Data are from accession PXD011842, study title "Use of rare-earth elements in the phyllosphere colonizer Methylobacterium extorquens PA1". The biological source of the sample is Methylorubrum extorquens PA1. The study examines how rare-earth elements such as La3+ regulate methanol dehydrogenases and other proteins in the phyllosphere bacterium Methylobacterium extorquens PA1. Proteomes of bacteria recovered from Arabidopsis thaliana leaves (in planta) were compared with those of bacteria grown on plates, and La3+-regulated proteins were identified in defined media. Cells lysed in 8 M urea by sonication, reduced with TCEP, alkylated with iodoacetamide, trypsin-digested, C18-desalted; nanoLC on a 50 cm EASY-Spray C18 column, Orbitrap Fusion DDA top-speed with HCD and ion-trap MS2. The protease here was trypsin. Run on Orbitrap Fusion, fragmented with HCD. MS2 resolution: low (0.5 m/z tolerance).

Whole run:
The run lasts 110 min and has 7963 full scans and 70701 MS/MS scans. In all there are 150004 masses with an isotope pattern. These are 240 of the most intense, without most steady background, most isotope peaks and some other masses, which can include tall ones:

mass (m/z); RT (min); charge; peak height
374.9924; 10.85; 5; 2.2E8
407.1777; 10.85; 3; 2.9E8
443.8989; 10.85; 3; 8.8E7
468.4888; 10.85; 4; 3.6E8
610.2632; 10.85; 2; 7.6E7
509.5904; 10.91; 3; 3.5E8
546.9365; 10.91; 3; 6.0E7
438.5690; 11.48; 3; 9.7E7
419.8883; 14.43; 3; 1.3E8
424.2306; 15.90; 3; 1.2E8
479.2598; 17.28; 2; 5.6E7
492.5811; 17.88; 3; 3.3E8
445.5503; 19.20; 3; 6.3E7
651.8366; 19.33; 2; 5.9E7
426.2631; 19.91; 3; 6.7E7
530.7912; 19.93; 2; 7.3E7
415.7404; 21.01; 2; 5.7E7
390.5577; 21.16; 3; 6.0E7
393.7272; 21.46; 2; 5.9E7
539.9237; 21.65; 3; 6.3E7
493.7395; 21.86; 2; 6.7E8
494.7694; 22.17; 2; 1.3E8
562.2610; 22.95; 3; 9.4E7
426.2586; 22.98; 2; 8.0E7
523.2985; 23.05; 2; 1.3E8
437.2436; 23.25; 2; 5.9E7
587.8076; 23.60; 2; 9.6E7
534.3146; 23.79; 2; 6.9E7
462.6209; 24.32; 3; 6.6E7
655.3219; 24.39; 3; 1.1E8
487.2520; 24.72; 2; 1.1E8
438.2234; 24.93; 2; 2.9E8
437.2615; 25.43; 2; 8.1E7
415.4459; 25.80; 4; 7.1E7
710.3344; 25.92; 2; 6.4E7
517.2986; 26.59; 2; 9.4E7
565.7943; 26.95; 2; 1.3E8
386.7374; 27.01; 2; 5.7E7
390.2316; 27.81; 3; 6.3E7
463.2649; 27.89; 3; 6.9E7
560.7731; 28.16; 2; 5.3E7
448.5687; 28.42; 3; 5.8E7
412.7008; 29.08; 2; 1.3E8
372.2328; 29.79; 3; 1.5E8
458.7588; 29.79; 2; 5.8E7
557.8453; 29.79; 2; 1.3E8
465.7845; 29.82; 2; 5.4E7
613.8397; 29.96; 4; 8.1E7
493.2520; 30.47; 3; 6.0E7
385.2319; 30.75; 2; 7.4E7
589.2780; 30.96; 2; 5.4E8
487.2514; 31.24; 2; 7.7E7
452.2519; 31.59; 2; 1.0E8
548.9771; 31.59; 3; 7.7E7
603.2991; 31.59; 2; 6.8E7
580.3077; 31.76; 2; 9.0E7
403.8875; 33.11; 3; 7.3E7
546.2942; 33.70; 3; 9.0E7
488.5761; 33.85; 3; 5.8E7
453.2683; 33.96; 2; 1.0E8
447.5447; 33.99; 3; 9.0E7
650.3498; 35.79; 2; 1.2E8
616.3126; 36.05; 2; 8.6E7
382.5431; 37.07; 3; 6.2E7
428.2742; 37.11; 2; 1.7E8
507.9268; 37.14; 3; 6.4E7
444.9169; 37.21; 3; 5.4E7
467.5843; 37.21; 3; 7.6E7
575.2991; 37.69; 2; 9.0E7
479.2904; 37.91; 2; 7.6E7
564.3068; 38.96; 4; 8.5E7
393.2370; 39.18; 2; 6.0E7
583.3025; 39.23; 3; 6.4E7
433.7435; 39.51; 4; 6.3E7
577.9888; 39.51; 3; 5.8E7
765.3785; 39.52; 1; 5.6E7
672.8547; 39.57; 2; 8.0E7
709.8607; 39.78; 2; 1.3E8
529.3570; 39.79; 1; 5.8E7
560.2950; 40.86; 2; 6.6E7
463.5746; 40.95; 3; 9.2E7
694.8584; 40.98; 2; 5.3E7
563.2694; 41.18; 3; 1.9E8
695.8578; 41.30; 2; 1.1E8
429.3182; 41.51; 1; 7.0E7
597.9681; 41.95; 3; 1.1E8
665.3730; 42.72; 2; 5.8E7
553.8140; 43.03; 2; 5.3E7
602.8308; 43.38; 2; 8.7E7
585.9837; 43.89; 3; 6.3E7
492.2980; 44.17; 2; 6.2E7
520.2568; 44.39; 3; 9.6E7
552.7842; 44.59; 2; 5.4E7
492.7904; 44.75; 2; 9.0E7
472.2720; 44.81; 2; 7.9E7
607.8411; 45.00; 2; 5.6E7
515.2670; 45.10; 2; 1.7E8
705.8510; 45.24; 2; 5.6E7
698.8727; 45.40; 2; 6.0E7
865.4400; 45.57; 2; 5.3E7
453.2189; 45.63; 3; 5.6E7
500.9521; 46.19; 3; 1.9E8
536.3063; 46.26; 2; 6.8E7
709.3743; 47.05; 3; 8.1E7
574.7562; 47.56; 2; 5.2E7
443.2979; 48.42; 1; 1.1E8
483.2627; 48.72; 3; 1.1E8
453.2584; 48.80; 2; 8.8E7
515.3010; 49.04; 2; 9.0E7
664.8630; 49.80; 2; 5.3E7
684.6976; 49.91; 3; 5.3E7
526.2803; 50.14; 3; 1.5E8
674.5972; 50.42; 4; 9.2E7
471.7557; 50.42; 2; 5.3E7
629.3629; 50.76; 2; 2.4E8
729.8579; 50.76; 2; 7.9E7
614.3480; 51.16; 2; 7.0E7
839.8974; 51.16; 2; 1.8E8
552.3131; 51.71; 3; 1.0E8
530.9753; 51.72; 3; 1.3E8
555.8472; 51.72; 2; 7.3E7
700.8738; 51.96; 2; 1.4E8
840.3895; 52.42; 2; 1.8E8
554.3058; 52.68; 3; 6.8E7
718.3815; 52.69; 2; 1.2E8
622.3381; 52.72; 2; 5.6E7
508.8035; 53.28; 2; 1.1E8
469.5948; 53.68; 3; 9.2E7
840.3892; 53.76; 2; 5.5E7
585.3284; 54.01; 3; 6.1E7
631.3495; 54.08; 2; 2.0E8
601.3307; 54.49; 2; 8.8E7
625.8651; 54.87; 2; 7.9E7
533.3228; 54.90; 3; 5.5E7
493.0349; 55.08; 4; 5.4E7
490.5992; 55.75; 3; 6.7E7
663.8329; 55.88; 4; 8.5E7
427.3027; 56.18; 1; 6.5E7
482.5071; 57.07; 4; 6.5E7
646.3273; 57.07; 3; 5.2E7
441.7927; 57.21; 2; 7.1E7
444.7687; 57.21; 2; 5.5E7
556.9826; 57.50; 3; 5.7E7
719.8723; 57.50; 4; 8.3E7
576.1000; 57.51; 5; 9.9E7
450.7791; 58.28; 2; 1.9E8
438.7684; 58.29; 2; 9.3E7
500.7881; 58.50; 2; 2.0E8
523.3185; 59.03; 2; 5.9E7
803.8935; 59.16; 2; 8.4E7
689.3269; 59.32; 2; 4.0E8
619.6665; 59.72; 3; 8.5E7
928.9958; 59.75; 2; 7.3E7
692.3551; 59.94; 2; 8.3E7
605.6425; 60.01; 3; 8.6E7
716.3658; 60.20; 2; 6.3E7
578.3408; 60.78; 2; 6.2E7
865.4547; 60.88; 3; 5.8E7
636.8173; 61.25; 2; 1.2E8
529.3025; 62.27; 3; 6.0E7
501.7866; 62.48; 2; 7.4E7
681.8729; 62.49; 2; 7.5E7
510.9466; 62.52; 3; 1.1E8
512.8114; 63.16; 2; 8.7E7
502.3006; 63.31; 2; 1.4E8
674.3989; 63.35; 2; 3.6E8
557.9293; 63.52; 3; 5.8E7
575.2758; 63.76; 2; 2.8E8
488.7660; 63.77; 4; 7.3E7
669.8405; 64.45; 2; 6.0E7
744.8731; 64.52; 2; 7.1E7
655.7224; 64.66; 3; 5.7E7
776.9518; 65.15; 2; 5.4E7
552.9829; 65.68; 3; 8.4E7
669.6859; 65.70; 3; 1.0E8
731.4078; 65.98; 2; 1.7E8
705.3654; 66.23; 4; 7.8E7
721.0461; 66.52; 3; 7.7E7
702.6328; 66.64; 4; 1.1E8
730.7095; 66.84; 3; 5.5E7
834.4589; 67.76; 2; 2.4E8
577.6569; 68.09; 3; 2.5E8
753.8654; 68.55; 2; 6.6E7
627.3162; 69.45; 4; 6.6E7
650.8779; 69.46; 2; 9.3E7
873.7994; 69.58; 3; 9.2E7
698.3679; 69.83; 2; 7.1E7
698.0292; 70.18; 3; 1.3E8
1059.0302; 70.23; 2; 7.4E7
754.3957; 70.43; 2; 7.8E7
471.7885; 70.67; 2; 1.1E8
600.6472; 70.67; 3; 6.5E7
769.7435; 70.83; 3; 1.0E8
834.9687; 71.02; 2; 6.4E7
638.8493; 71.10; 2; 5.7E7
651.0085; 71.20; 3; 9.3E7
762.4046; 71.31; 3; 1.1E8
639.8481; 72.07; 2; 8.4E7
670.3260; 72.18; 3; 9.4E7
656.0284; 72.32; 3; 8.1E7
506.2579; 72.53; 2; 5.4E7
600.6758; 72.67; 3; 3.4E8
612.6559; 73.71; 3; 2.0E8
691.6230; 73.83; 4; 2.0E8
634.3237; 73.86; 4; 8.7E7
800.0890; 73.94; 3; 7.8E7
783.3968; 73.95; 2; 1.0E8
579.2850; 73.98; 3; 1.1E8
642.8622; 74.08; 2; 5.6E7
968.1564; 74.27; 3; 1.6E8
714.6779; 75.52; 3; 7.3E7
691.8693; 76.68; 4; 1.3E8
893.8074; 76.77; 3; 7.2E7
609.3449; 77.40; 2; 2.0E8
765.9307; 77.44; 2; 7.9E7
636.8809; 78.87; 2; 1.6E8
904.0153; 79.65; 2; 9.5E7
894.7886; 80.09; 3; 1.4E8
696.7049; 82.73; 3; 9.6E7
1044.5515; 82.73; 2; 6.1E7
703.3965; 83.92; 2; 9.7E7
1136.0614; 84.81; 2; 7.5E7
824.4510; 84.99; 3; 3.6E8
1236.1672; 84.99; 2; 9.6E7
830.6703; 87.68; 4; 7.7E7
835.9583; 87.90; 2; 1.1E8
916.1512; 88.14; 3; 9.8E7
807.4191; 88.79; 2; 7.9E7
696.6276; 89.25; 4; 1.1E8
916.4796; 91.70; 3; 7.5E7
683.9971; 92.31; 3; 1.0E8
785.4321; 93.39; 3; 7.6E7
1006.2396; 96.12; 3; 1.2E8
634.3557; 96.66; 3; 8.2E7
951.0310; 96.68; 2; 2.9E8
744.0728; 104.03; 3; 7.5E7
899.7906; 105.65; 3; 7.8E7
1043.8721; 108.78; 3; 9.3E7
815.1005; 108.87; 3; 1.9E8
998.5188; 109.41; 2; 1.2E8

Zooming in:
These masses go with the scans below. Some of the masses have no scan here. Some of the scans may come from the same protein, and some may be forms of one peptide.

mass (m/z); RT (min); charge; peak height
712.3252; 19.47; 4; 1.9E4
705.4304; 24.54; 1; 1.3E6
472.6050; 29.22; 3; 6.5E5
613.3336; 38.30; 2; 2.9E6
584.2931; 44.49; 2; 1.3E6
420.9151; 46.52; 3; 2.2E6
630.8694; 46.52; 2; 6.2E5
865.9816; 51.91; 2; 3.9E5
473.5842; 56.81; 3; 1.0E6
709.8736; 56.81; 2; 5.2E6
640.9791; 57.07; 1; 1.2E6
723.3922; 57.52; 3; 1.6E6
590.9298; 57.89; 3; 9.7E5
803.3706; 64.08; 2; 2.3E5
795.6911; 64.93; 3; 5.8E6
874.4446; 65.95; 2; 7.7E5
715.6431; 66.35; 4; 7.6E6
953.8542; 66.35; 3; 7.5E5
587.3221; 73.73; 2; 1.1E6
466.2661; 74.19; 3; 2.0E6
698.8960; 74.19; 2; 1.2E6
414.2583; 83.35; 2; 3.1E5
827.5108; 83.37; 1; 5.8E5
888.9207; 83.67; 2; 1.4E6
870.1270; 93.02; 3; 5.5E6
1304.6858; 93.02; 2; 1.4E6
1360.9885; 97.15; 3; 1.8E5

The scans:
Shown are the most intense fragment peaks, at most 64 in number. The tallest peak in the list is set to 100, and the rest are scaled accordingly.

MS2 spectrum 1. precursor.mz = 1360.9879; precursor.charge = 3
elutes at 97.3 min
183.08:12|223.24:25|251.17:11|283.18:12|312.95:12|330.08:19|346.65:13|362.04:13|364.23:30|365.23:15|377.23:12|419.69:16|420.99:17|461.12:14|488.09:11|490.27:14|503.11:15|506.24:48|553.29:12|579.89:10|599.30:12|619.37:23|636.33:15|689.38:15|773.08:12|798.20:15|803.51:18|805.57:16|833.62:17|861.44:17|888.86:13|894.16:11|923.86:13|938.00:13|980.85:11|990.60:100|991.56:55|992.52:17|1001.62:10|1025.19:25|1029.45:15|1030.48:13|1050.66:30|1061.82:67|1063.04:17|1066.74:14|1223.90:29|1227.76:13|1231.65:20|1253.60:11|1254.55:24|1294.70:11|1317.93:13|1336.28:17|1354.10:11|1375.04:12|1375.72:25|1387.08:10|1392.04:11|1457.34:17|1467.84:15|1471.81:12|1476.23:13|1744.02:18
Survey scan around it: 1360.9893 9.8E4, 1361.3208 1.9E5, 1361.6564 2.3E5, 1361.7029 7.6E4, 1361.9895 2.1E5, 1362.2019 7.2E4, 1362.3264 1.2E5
Fragment assignments: 223.24 a2, 251.17 b2, 364.23 b3, 506.24 y4, 619.37 y5, 861.44 y14²⁺, 990.60 y8, 991.56 y8 iso1, 1061.82 y9 or y28³⁺, 1375.72 y12, 1471.81 b13
What it could be: {"SYLYAMGLTTEQIHQPLVGVASC[+57.0215]WNEAAPC[+57.0215]NISLMR": 0.90}

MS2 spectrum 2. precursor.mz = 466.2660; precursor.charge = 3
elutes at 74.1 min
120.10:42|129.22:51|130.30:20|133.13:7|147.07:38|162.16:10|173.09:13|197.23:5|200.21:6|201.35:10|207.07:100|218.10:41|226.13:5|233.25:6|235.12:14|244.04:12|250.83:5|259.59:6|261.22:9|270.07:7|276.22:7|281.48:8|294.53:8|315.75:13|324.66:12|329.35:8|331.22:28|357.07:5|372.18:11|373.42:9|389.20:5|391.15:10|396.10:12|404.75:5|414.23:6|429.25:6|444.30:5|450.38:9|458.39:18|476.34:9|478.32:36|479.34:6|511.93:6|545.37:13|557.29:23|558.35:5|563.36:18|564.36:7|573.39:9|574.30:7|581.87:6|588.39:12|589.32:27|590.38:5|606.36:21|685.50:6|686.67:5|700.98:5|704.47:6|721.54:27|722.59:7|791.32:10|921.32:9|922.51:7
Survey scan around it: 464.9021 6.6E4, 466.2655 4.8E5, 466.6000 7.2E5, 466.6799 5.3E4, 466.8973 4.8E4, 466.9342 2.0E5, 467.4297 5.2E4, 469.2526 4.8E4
Fragment assignments: 120.10 imm(F), 129.22 y1-H2O, 147.07 y1, 200.21 y2-H2O, 207.07 a2, 218.10 y2, 235.12 b2, 331.22 y3, 396.10 b7²⁺, 476.34 b4, 478.32 y4, 479.34 y4 iso1, 545.37 b5-H2O, 563.36 b5, 564.36 b5 iso1, 588.39 y5-H2O, 589.32 y5-NH3, 606.36 y5, 791.32 b7
What it could be: {"SFKLSLDQFLAK": 0.99}

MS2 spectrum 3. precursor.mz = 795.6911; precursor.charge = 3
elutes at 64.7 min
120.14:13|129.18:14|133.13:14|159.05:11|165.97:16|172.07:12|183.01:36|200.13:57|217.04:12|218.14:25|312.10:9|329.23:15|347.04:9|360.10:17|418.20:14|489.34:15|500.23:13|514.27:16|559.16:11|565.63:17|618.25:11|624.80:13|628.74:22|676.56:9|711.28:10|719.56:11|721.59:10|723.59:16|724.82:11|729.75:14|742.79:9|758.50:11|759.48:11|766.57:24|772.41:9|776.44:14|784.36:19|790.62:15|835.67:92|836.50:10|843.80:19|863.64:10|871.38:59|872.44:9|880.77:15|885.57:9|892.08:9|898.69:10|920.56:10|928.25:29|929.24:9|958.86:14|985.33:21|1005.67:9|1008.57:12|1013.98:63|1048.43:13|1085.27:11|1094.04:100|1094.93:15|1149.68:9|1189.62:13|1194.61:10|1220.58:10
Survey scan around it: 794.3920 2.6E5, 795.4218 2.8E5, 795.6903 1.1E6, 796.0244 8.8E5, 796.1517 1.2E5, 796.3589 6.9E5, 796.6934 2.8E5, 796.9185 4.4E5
Fragment assignments: 120.14 imm(F), 159.05 imm(W), 172.07 a2, 183.01 b2-NH3, 200.13 b2, 218.14 y2, 329.23 y3-H2O, 360.10 b3, 418.20 y4, 489.34 y5, 835.67 y15²⁺, 871.38 y16²⁺, 928.25 y17²⁺, 1008.57 y9, 1194.61 y10
What it could be: {"AQC[+57.0215]GNNAAGFEAWKDEFAAEAK": 0.99}

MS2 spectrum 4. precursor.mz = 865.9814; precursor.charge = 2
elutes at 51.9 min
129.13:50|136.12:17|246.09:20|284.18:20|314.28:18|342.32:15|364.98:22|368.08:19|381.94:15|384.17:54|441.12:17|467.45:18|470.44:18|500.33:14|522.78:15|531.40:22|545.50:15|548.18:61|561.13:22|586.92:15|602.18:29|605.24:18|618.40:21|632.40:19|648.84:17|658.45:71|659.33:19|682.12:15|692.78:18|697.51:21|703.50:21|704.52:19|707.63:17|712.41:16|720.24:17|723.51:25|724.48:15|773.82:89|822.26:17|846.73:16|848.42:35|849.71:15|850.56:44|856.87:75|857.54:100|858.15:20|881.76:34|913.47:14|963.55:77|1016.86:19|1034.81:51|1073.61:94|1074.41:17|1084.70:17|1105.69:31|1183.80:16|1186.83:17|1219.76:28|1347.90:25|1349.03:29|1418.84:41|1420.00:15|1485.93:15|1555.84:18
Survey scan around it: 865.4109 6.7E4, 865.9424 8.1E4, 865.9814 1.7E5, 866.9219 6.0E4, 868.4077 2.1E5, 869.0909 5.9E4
Fragment assignments: 384.17 b4, 545.50 y4, 632.40 y5, 697.51 b7, 703.50 y6, 773.82 y14²⁺, 850.56 y7, 856.87 precursor-H2O²⁺, 881.76 b9, 963.55 y8, 1034.81 y9, 1105.69 y10, 1186.83 b12, 1219.76 y11, 1347.90 y12, 1418.84 y13, 1420.00 y13 iso1
What it could be: {"ALKAQNAALFASIEQR": 0.99}

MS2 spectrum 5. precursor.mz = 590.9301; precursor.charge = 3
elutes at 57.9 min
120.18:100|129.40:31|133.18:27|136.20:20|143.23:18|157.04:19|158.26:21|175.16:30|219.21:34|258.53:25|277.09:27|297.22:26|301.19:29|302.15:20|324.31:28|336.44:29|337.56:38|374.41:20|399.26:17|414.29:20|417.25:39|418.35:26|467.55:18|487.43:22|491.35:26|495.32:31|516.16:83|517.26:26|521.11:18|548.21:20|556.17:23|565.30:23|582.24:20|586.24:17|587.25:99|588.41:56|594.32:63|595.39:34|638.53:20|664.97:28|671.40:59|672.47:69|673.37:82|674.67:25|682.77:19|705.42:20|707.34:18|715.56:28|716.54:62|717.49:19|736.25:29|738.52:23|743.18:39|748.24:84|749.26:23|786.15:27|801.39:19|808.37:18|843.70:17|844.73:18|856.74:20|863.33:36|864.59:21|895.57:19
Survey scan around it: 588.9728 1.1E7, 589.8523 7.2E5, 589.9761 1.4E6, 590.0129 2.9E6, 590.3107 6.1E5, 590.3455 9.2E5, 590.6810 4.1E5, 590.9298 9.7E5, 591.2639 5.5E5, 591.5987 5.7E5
Fragment assignments: 120.18 imm(F), 157.04 y1-H2O, 175.16 y1, 219.21 a2, 417.25 y3, 516.16 y4, 517.26 y4 iso1, 548.21 b5, 587.25 y5, 705.42 y12²⁺, 716.54 y6, 717.49 y6 iso1, 748.24 b7, 749.26 b7 iso1, 863.33 y7
What it could be: {"VFDGEEAC[+57.0215]FEAVQNR": 0.99}

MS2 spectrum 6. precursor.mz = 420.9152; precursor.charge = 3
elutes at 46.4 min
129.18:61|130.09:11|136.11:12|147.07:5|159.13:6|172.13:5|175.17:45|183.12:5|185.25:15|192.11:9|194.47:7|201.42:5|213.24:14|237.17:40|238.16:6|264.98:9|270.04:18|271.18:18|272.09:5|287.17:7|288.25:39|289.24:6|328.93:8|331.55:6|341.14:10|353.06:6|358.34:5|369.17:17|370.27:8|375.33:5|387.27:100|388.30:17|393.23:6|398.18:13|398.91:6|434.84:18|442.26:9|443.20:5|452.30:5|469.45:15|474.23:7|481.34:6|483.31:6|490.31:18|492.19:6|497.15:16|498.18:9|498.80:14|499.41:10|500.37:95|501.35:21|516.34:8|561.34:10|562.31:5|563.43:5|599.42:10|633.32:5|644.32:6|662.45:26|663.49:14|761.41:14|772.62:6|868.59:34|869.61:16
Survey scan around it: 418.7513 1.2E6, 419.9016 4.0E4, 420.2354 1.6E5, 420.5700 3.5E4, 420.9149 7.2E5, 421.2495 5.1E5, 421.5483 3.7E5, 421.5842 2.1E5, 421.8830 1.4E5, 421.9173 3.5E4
Fragment assignments: 136.11 imm(Y), 175.17 y1, 237.17 a2, 271.18 y2-NH3, 288.25 y2, 375.33 b3-H2O, 387.27 y3, 388.30 y3 iso1, 393.23 b3, 434.84 y8²⁺, 490.31 b4, 498.80 y9²⁺, 500.37 y4, 501.35 y4 iso1, 599.42 y5, 644.32 b6-H2O, 662.45 b6, 663.49 b6 iso1, 761.41 b7, 868.59 y8, 869.61 y8 iso1
What it could be: {"TYKPGDVLVIR": 0.99}

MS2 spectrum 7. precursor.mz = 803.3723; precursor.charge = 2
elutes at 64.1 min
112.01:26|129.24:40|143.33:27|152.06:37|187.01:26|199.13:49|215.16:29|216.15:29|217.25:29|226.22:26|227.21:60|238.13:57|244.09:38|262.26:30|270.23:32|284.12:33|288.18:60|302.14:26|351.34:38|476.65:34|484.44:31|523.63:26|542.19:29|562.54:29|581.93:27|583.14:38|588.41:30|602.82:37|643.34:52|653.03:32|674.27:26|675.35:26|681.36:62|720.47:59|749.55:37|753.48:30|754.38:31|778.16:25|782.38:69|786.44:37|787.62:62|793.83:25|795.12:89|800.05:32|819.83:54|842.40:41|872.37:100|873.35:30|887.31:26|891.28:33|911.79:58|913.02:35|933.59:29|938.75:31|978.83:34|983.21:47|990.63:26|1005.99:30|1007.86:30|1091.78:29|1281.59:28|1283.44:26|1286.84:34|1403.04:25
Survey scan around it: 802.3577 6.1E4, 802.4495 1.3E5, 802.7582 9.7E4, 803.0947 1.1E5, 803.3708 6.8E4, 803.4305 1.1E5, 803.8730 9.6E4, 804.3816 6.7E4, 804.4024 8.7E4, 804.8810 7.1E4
Fragment assignments: 129.24 y1-H2O, 238.13 b2, 262.26 y2, 674.27 b6, 720.47 y7, 753.48 y14²⁺, 787.62 b7, 1281.59 y12
What it could be: {"[+43.0058]-GHSYDALVGLAGC[+57.0215]DK": 0.55}

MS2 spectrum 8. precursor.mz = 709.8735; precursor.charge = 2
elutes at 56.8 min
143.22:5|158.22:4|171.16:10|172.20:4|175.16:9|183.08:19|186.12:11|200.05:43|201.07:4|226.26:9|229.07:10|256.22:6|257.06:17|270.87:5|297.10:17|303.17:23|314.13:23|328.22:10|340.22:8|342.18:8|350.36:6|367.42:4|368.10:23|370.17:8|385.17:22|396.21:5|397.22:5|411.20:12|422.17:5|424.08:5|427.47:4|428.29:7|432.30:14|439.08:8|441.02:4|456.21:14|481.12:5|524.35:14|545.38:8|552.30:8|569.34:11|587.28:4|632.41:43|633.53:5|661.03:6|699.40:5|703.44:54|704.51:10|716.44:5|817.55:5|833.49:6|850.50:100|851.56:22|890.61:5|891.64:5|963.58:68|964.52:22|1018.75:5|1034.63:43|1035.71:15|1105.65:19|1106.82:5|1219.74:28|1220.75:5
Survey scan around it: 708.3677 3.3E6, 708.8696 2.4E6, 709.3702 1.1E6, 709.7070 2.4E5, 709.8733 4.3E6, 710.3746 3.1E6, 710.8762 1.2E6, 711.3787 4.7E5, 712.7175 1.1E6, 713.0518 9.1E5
Compared with scan 4, the neutral mass is about 312.22 Da lighter. The peaks in common include scan 4's y4, y5, y6, y7, y8, y9, y10 and y11. Moved by the same mass: that scan's b7 to 385.17 (b4 here), b9 to 569.34 (b6 here).
Fragment assignments: 158.22 y1-NH3, 175.16 y1, 183.08 b2-NH3, 200.05 b2, 297.10 b3-NH3, 303.17 y2, 314.13 b3, 368.10 b4-NH3, 385.17 b4, 428.29 a5, 432.30 y3, 456.21 b5, 545.38 y4, 552.30 b6-NH3, 569.34 b6, 632.41 y5, 633.53 y5 iso1, 699.40 b7-NH3, 703.44 y6, 704.51 y6 iso1, 716.44 b7, 833.49 y7-NH3, 850.50 y7, 851.56 y7 iso1, 963.58 y8, 964.52 y8 iso1, 1034.63 y9, 1035.71 y9 iso1, 1105.65 y10, 1106.82 y10 iso1, 1219.74 y11, 1220.75 y11 iso1
What it could be: {"AQNAALFASIEQR": 0.99}

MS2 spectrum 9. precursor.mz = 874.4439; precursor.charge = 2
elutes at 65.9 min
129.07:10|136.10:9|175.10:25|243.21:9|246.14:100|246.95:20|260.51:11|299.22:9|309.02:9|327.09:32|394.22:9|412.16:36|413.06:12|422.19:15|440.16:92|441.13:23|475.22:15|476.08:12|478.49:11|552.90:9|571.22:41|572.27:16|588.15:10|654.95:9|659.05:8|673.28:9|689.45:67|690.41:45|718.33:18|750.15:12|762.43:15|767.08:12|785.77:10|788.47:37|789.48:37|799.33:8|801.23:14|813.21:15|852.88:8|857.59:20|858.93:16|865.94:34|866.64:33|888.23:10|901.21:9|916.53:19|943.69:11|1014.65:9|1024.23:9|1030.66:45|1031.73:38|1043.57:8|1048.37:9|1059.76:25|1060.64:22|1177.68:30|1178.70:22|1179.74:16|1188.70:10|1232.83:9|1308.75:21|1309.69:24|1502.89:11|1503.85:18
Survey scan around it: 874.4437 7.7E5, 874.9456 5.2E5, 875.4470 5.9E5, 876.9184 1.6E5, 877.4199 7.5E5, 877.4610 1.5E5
Fragment assignments: none made
What it could be: not identified

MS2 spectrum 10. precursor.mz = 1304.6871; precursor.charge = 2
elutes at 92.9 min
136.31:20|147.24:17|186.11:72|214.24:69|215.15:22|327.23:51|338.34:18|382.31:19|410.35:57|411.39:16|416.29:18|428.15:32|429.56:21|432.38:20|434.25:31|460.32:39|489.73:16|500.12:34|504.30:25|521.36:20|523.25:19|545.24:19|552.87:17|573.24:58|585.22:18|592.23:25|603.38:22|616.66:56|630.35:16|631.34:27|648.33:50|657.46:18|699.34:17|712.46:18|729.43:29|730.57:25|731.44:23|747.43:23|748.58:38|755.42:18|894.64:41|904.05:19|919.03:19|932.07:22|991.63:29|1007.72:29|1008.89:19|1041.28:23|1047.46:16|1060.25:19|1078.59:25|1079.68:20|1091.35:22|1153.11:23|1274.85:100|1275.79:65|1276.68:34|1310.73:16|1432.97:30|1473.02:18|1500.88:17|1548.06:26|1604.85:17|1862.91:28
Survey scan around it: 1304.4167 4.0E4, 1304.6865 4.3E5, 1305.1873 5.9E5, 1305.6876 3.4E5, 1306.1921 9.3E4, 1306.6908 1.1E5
Fragment assignments: 136.31 imm(Y), 147.24 y1, 186.11 a2, 214.24 b2, 327.23 b3, 410.35 b4-H2O, 428.15 b4, 504.30 y4-NH3, 521.36 y4, 573.24 b5-H2O, 592.23 y5, 630.35 b6-H2O, 631.34 b6-NH3, 648.33 b6, 729.43 b7-H2O, 747.43 b7, 894.64 y8, 1007.72 y9, 1008.89 y9 iso1, 1078.59 y10, 1079.68 y10 iso1, 1091.35 y22²⁺, 1274.85 y12, 1275.79 y12 iso1, 1432.97 y14, 1548.06 y15
What it could be: {"NVLTYGVGGSLDSAPVALNSTANFLK": 0.99}

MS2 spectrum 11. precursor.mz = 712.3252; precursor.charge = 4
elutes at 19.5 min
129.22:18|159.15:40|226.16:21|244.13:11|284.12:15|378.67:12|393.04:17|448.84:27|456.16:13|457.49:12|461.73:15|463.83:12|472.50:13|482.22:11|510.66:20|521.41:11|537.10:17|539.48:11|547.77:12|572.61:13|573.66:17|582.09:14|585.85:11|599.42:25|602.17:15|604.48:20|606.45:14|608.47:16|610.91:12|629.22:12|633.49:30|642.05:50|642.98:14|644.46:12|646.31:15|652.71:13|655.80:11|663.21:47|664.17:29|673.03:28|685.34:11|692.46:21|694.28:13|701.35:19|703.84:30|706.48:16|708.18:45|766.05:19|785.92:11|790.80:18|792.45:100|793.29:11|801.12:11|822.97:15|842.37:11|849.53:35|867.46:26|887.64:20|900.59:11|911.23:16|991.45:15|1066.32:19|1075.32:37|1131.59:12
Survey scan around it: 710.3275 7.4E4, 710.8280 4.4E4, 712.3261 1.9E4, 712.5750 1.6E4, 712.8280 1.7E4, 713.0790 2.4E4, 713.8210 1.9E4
Fragment assignments: 159.15 imm(W), 226.16 y2-H2O, 244.13 y2, 284.12 b2-NH3, 456.16 b4-NH3 or b8²⁺, 539.48 y5, 673.03 y13²⁺, 766.05 y15²⁺, 792.45 y22³⁺, 822.97 y16²⁺ or b23³⁺, 849.53 y24³⁺, 887.64 y25³⁺, 1075.32 y20²⁺
What it could be: {"WNGDPKPDEYNGEPHGKAEGEASHPK": 0.95}

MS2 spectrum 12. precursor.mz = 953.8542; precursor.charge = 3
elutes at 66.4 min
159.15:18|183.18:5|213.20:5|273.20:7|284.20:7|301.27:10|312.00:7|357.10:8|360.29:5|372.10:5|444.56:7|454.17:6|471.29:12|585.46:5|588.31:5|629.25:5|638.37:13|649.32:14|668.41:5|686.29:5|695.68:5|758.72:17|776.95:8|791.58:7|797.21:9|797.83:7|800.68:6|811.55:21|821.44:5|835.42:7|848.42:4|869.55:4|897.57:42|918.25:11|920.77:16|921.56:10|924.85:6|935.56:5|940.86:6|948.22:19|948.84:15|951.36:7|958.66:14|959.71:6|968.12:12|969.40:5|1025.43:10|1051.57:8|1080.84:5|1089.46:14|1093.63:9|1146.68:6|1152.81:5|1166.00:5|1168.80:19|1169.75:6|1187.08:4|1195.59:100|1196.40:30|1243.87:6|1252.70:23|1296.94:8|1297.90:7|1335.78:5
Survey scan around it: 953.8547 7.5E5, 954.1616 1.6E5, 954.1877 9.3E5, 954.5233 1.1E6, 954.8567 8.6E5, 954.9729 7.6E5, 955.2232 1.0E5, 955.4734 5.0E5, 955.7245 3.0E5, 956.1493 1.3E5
Fragment assignments: 159.15 imm(W), 357.10 b3, 444.56 y4, 471.29 b4, 649.32 y13²⁺, 758.72 y8, 797.21 y23³⁺, 811.55 b7, 897.57 y25³⁺, 918.25 y18²⁺, 948.22 precursor-H2O³⁺, 958.66 y10, 959.71 y10 iso1, 1025.43 y20²⁺ or b9, 1051.57 b19²⁺, 1089.46 y21²⁺, 1146.68 y22²⁺, 1168.80 y12, 1169.75 y12 iso1, 1195.59 y23²⁺, 1296.94 y13, 1297.90 y13 iso1
What it could be: {"VAWNPDQDVVRPADKPITVTGGVVGLR": 0.90}

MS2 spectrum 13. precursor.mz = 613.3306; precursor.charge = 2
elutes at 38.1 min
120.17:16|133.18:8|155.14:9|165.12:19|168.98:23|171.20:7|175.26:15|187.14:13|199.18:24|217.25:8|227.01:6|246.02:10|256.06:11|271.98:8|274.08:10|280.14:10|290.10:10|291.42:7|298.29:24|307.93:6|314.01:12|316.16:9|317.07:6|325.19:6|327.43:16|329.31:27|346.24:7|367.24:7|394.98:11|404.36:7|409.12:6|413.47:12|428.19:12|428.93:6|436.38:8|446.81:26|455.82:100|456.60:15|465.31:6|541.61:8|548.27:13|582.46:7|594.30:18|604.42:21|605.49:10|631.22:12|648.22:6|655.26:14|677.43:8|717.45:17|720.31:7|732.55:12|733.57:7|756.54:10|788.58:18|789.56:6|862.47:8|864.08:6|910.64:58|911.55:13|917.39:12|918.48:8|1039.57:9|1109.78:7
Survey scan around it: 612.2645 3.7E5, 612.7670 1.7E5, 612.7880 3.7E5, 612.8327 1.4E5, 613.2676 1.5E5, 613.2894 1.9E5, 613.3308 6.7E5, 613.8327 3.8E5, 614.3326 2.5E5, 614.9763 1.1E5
Fragment assignments: 175.26 y1, 187.14 b2, 298.29 b3-H2O, 316.16 b3, 329.31 y3, 413.47 b4, 428.19 y4, 455.82 y9²⁺, 541.61 y5, 604.42 precursor-H2O²⁺, 655.26 y6, 756.54 y7, 910.64 y9, 911.55 y9 iso1, 1039.57 y10, 1109.78 y11-NH3
What it could be: {"VSEPGTNLVGPR": 0.99}

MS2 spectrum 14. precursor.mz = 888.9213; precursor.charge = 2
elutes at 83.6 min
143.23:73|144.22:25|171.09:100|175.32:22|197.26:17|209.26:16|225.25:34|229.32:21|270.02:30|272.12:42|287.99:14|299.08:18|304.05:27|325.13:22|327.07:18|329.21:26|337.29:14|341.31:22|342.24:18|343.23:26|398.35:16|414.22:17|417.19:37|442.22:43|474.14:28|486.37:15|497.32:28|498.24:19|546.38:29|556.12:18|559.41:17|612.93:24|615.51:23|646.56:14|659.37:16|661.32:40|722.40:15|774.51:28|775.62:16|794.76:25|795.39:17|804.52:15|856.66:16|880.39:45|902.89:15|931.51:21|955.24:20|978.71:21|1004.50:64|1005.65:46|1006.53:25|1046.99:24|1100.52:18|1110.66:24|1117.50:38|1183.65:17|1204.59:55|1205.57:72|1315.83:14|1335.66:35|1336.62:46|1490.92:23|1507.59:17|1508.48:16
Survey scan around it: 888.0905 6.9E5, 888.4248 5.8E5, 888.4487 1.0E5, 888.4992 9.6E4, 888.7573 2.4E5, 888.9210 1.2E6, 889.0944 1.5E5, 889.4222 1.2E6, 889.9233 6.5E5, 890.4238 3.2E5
Fragment assignments: 143.23 a2, 171.09 b2, 175.32 y1, 270.02 b3, 299.08 a4, 304.05 y2, 327.07 b4, 414.22 a5, 417.19 y3, 442.22 b5, 546.38 y4, 559.41 y9²⁺, 661.32 y5, 774.51 y6, 775.62 y6 iso1, 880.39 precursor-H2O²⁺, 1004.50 y8, 1005.65 y8 iso1, 1100.52 y9-NH3, 1117.50 y9, 1204.59 y10, 1335.66 y11, 1507.59 y13, 1508.48 y13 iso1
What it could be: {"VAVGDMSLDDLDELER": 0.99}

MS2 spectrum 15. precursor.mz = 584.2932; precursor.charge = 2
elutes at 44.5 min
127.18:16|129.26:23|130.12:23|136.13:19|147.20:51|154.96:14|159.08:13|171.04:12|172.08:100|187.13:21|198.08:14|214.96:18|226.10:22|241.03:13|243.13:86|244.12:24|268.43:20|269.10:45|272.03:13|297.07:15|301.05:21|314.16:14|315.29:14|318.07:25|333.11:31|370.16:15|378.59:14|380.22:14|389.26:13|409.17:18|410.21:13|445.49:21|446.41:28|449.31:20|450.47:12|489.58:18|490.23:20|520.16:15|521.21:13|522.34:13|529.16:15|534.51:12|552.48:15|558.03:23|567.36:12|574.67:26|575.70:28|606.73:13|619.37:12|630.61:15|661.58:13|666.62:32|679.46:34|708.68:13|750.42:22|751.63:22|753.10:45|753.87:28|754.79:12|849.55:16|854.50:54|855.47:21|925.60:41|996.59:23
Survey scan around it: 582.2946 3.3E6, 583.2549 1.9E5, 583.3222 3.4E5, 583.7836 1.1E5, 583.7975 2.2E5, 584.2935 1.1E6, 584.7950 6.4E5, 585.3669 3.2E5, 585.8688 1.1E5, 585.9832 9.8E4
Fragment assignments: 129.26 y1-H2O, 130.12 y1-NH3, 136.13 imm(Y), 147.20 y1, 159.08 imm(W), 172.08 b2, 226.10 b3-NH3, 243.13 b3, 297.07 b4-NH3, 314.16 b4, 315.29 y2-H2O, 333.11 y2, 446.41 y3, 666.62 y5, 854.50 y7, 855.47 y7 iso1, 925.60 y8, 996.59 y9
What it could be: {"GNAATSGYLWK": 0.99}

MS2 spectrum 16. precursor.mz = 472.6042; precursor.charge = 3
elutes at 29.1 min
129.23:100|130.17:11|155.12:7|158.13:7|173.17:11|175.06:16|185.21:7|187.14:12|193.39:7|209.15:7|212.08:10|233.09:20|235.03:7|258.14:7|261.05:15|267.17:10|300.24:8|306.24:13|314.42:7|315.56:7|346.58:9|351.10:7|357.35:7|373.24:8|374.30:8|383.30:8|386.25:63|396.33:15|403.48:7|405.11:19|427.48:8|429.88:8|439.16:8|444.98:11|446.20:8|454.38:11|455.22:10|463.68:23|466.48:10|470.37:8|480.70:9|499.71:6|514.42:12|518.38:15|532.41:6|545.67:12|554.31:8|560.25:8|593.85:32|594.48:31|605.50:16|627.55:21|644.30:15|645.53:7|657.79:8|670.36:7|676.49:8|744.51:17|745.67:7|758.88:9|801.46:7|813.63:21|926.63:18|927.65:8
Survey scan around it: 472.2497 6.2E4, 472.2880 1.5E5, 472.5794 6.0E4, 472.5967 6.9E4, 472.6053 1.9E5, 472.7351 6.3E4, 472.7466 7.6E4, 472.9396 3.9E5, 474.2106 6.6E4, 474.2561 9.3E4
Fragment assignments: 158.13 y1-NH3, 175.06 y1, 314.42 y6²⁺, 386.25 y4, 514.42 y5, 545.67 y10²⁺, 593.85 y11²⁺, 627.55 y6, 644.30 y12²⁺, 813.63 y8, 926.63 y9, 927.65 y9 iso1
What it could be: {"KTPYIADLKPGGR": 0.99}

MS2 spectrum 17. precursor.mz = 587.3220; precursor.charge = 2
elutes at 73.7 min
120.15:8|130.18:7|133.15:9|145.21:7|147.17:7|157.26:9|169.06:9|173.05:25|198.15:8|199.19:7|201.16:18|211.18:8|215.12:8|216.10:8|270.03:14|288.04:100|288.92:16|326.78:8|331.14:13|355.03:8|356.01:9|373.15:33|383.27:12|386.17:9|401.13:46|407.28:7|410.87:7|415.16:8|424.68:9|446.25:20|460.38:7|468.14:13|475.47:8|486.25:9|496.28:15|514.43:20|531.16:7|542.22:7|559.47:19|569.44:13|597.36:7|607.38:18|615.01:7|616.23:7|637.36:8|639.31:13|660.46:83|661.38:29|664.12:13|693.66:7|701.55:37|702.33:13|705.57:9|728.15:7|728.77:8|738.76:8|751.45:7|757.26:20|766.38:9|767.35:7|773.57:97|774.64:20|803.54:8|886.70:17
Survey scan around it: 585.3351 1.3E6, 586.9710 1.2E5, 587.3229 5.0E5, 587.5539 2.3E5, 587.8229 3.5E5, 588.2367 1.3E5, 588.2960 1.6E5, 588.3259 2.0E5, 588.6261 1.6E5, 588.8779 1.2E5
Fragment assignments: 130.18 y1-NH3, 145.21 a2, 147.17 y1, 173.05 b2, 270.03 b3-H2O, 288.04 b3, 331.14 y3, 373.15 a4, 383.27 b4-H2O, 401.13 b4, 446.25 y4, 496.28 b5-H2O, 514.43 b5, 559.47 y5, 597.36 b6-H2O, 660.46 y6, 661.38 y6 iso1, 773.57 y7, 774.64 y7 iso1, 886.70 y8
What it could be: {"DGDIITLDAIK": 0.99}

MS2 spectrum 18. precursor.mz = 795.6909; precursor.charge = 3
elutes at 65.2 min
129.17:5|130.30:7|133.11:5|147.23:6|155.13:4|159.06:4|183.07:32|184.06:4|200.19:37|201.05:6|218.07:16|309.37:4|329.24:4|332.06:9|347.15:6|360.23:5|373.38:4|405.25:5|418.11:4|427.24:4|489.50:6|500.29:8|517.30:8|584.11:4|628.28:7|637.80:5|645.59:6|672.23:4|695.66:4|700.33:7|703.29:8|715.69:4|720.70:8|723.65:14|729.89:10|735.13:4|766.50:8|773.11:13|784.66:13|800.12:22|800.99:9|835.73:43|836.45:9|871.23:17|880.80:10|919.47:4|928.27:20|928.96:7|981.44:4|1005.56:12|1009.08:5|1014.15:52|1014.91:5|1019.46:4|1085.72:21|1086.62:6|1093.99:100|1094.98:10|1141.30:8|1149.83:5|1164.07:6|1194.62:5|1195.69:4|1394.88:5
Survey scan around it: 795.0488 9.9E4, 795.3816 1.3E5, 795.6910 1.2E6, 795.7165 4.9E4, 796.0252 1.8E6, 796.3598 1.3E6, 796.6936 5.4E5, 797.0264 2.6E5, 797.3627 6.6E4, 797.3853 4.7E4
The same precursor as scan 3 and at about the same time. The peaks in common include scan 3's b3, y2, y4, y5, y10, y15²⁺, y16²⁺ and y17²⁺.
Fragment assignments: 129.17 y1-H2O, 147.23 y1, 159.06 imm(W), 183.07 b2-NH3, 200.19 b2, 218.07 y2, 329.24 y3-H2O, 332.06 a3, 347.15 y3, 360.23 b3, 418.11 y4, 489.50 y5, 628.28 b6-NH3, 766.50 y21-H2O³⁺ or y21-NH3³⁺, 800.12 y14²⁺, 835.73 y15²⁺, 871.23 y16²⁺, 928.27 y17²⁺, 1194.62 y10, 1195.69 y10 iso1, 1394.88 y12
What it could be: {"AQC[+57.0215]GNNAAGFEAWKDEFAAEAK": 0.99}

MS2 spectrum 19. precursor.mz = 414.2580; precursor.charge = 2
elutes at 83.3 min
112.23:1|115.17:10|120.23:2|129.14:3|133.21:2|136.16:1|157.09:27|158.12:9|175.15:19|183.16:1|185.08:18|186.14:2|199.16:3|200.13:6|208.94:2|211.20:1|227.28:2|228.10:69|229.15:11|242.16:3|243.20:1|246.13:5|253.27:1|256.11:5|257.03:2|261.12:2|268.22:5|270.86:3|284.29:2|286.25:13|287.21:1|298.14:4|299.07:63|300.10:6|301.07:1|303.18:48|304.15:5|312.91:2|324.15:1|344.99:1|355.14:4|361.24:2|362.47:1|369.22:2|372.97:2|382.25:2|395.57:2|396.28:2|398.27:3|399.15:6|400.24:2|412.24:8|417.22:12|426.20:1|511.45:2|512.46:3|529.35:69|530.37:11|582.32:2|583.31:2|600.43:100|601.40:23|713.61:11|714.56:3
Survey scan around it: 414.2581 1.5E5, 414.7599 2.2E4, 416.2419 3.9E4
Fragment assignments: 115.17 b1, 157.09 y1-H2O, 175.15 y1, 200.13 a2, 228.10 b2, 246.13 y2, 299.07 b3, 303.18 y3, 398.27 y4-H2O, 399.15 y4-NH3, 400.24 y4-NH3 iso1, 412.24 b4, 529.35 y5, 530.37 y5 iso1, 582.32 b6, 600.43 y6, 601.40 y6 iso1, 713.61 y7, 714.56 y7 iso1
What it could be: {"[+43.0058]-AIALLGAR": 0.90}

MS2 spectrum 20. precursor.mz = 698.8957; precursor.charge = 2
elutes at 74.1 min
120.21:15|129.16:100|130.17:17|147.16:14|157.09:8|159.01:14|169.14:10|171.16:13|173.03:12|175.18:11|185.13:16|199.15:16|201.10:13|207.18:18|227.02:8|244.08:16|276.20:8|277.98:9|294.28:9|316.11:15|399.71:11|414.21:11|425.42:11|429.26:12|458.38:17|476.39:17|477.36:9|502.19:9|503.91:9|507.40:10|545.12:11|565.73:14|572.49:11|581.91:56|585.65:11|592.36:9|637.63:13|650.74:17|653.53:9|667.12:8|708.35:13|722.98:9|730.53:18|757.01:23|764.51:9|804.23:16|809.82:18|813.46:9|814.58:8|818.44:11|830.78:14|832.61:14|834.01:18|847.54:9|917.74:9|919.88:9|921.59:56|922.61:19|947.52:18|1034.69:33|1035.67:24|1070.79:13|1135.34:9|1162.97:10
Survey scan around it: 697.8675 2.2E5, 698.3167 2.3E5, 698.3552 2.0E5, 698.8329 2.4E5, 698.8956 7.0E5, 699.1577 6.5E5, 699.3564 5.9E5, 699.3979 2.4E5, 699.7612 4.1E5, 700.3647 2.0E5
Fragment assignments: 120.21 imm(F), 129.16 y1-H2O, 147.16 y1, 207.18 a2, 458.38 b4-H2O, 476.39 b4, 581.91 y10²⁺, 921.59 y8, 922.61 y8 iso1, 1034.69 y9, 1035.67 y9 iso1
What it could be: {"SFKLSLDQFLAK": 0.99}

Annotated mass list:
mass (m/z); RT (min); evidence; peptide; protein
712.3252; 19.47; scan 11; WNGDPKPDEYNGEPHGKAEGEASHPK; Uncharacterized protein (A0A1S1PBF1)
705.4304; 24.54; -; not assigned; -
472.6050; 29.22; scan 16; KTPYIADLKPGGR; ilvD
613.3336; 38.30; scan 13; VSEPGTNLVGPR; Uncharacterized protein (A0A1S1PBF1)
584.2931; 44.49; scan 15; GNAATSGYLWK; ilvD
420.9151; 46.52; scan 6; TYKPGDVLVIR; ilvD
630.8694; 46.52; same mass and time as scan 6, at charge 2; TYKPGDVLVIR; ilvD
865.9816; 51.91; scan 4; ALKAQNAALFASIEQR; Putative lytic murein transglycosylase (A0A2N9AWJ9)
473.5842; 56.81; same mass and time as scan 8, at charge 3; AQNAALFASIEQR; Putative lytic murein transglycosylase (A0A2N9AWJ9)
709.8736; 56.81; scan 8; AQNAALFASIEQR; Putative lytic murein transglycosylase (A0A2N9AWJ9)
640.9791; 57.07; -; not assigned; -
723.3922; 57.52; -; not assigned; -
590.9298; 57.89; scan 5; VFDGEEAC[+57.0215]FEAVQNR; ilvD
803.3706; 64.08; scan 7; [+43.0058]-GHSYDALVGLAGC[+57.0215]DK (uncertain); ilvD, if the peptide is right
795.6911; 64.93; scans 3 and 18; AQC[+57.0215]GNNAAGFEAWKDEFAAEAK; Putative lytic murein transglycosylase (A0A2N9AWJ9)
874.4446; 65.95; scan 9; not assigned; -
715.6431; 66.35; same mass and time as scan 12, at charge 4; VAWNPDQDVVRPADKPITVTGGVVGLR; ilvD
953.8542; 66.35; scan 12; VAWNPDQDVVRPADKPITVTGGVVGLR; ilvD
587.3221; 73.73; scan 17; DGDIITLDAIK; ilvD
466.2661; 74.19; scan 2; SFKLSLDQFLAK; Putative lytic murein transglycosylase (A0A2N9AWJ9)
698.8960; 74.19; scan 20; SFKLSLDQFLAK; Putative lytic murein transglycosylase (A0A2N9AWJ9)
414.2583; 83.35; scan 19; [+43.0058]-AIALLGAR; Putative lytic murein transglycosylase (A0A2N9AWJ9)
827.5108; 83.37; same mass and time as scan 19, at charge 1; [+43.0058]-AIALLGAR; Putative lytic murein transglycosylase (A0A2N9AWJ9)
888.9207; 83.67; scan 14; VAVGDMSLDDLDELER; ilvD
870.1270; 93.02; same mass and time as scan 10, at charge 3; NVLTYGVGGSLDSAPVALNSTANFLK; Putative lytic murein transglycosylase (A0A2N9AWJ9)
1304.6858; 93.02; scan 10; NVLTYGVGGSLDSAPVALNSTANFLK; Putative lytic murein transglycosylase (A0A2N9AWJ9)
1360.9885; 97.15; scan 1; SYLYAMGLTTEQIHQPLVGVASC[+57.0215]WNEAAPC[+57.0215]NISLMR; ilvD

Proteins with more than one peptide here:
- Scans 1, 5, 6, 12, 14, 15, 16 and 17: 8 peptides of Dihydroxy-acid dehydratase (ilvD, A0A1P8QVI2, Methylorubrum extorquens). These scans cover residues 27-62, 177-192, 306-318, 362-388, 416-441, 505-515 and 538-548 of its 576 residues. Scan 7 may belong here too.
- Scans 2, 3, 4, 8, 10, 18, 19 and 20: 6 peptides of Putative lytic murein transglycosylase (TK0001_5122, A0A2N9AWJ9, Methylorubrum extorquens). These scans cover residues 28-49, 78-89, 101-116, 197-222 and 254-261 of its 265 residues.
- Scans 11 and 13: 2 peptides of Uncharacterized protein (BK022_06420, A0A1S1PBF1, Methylorubrum extorquens). These scans cover residues 40-77 of its 79 residues.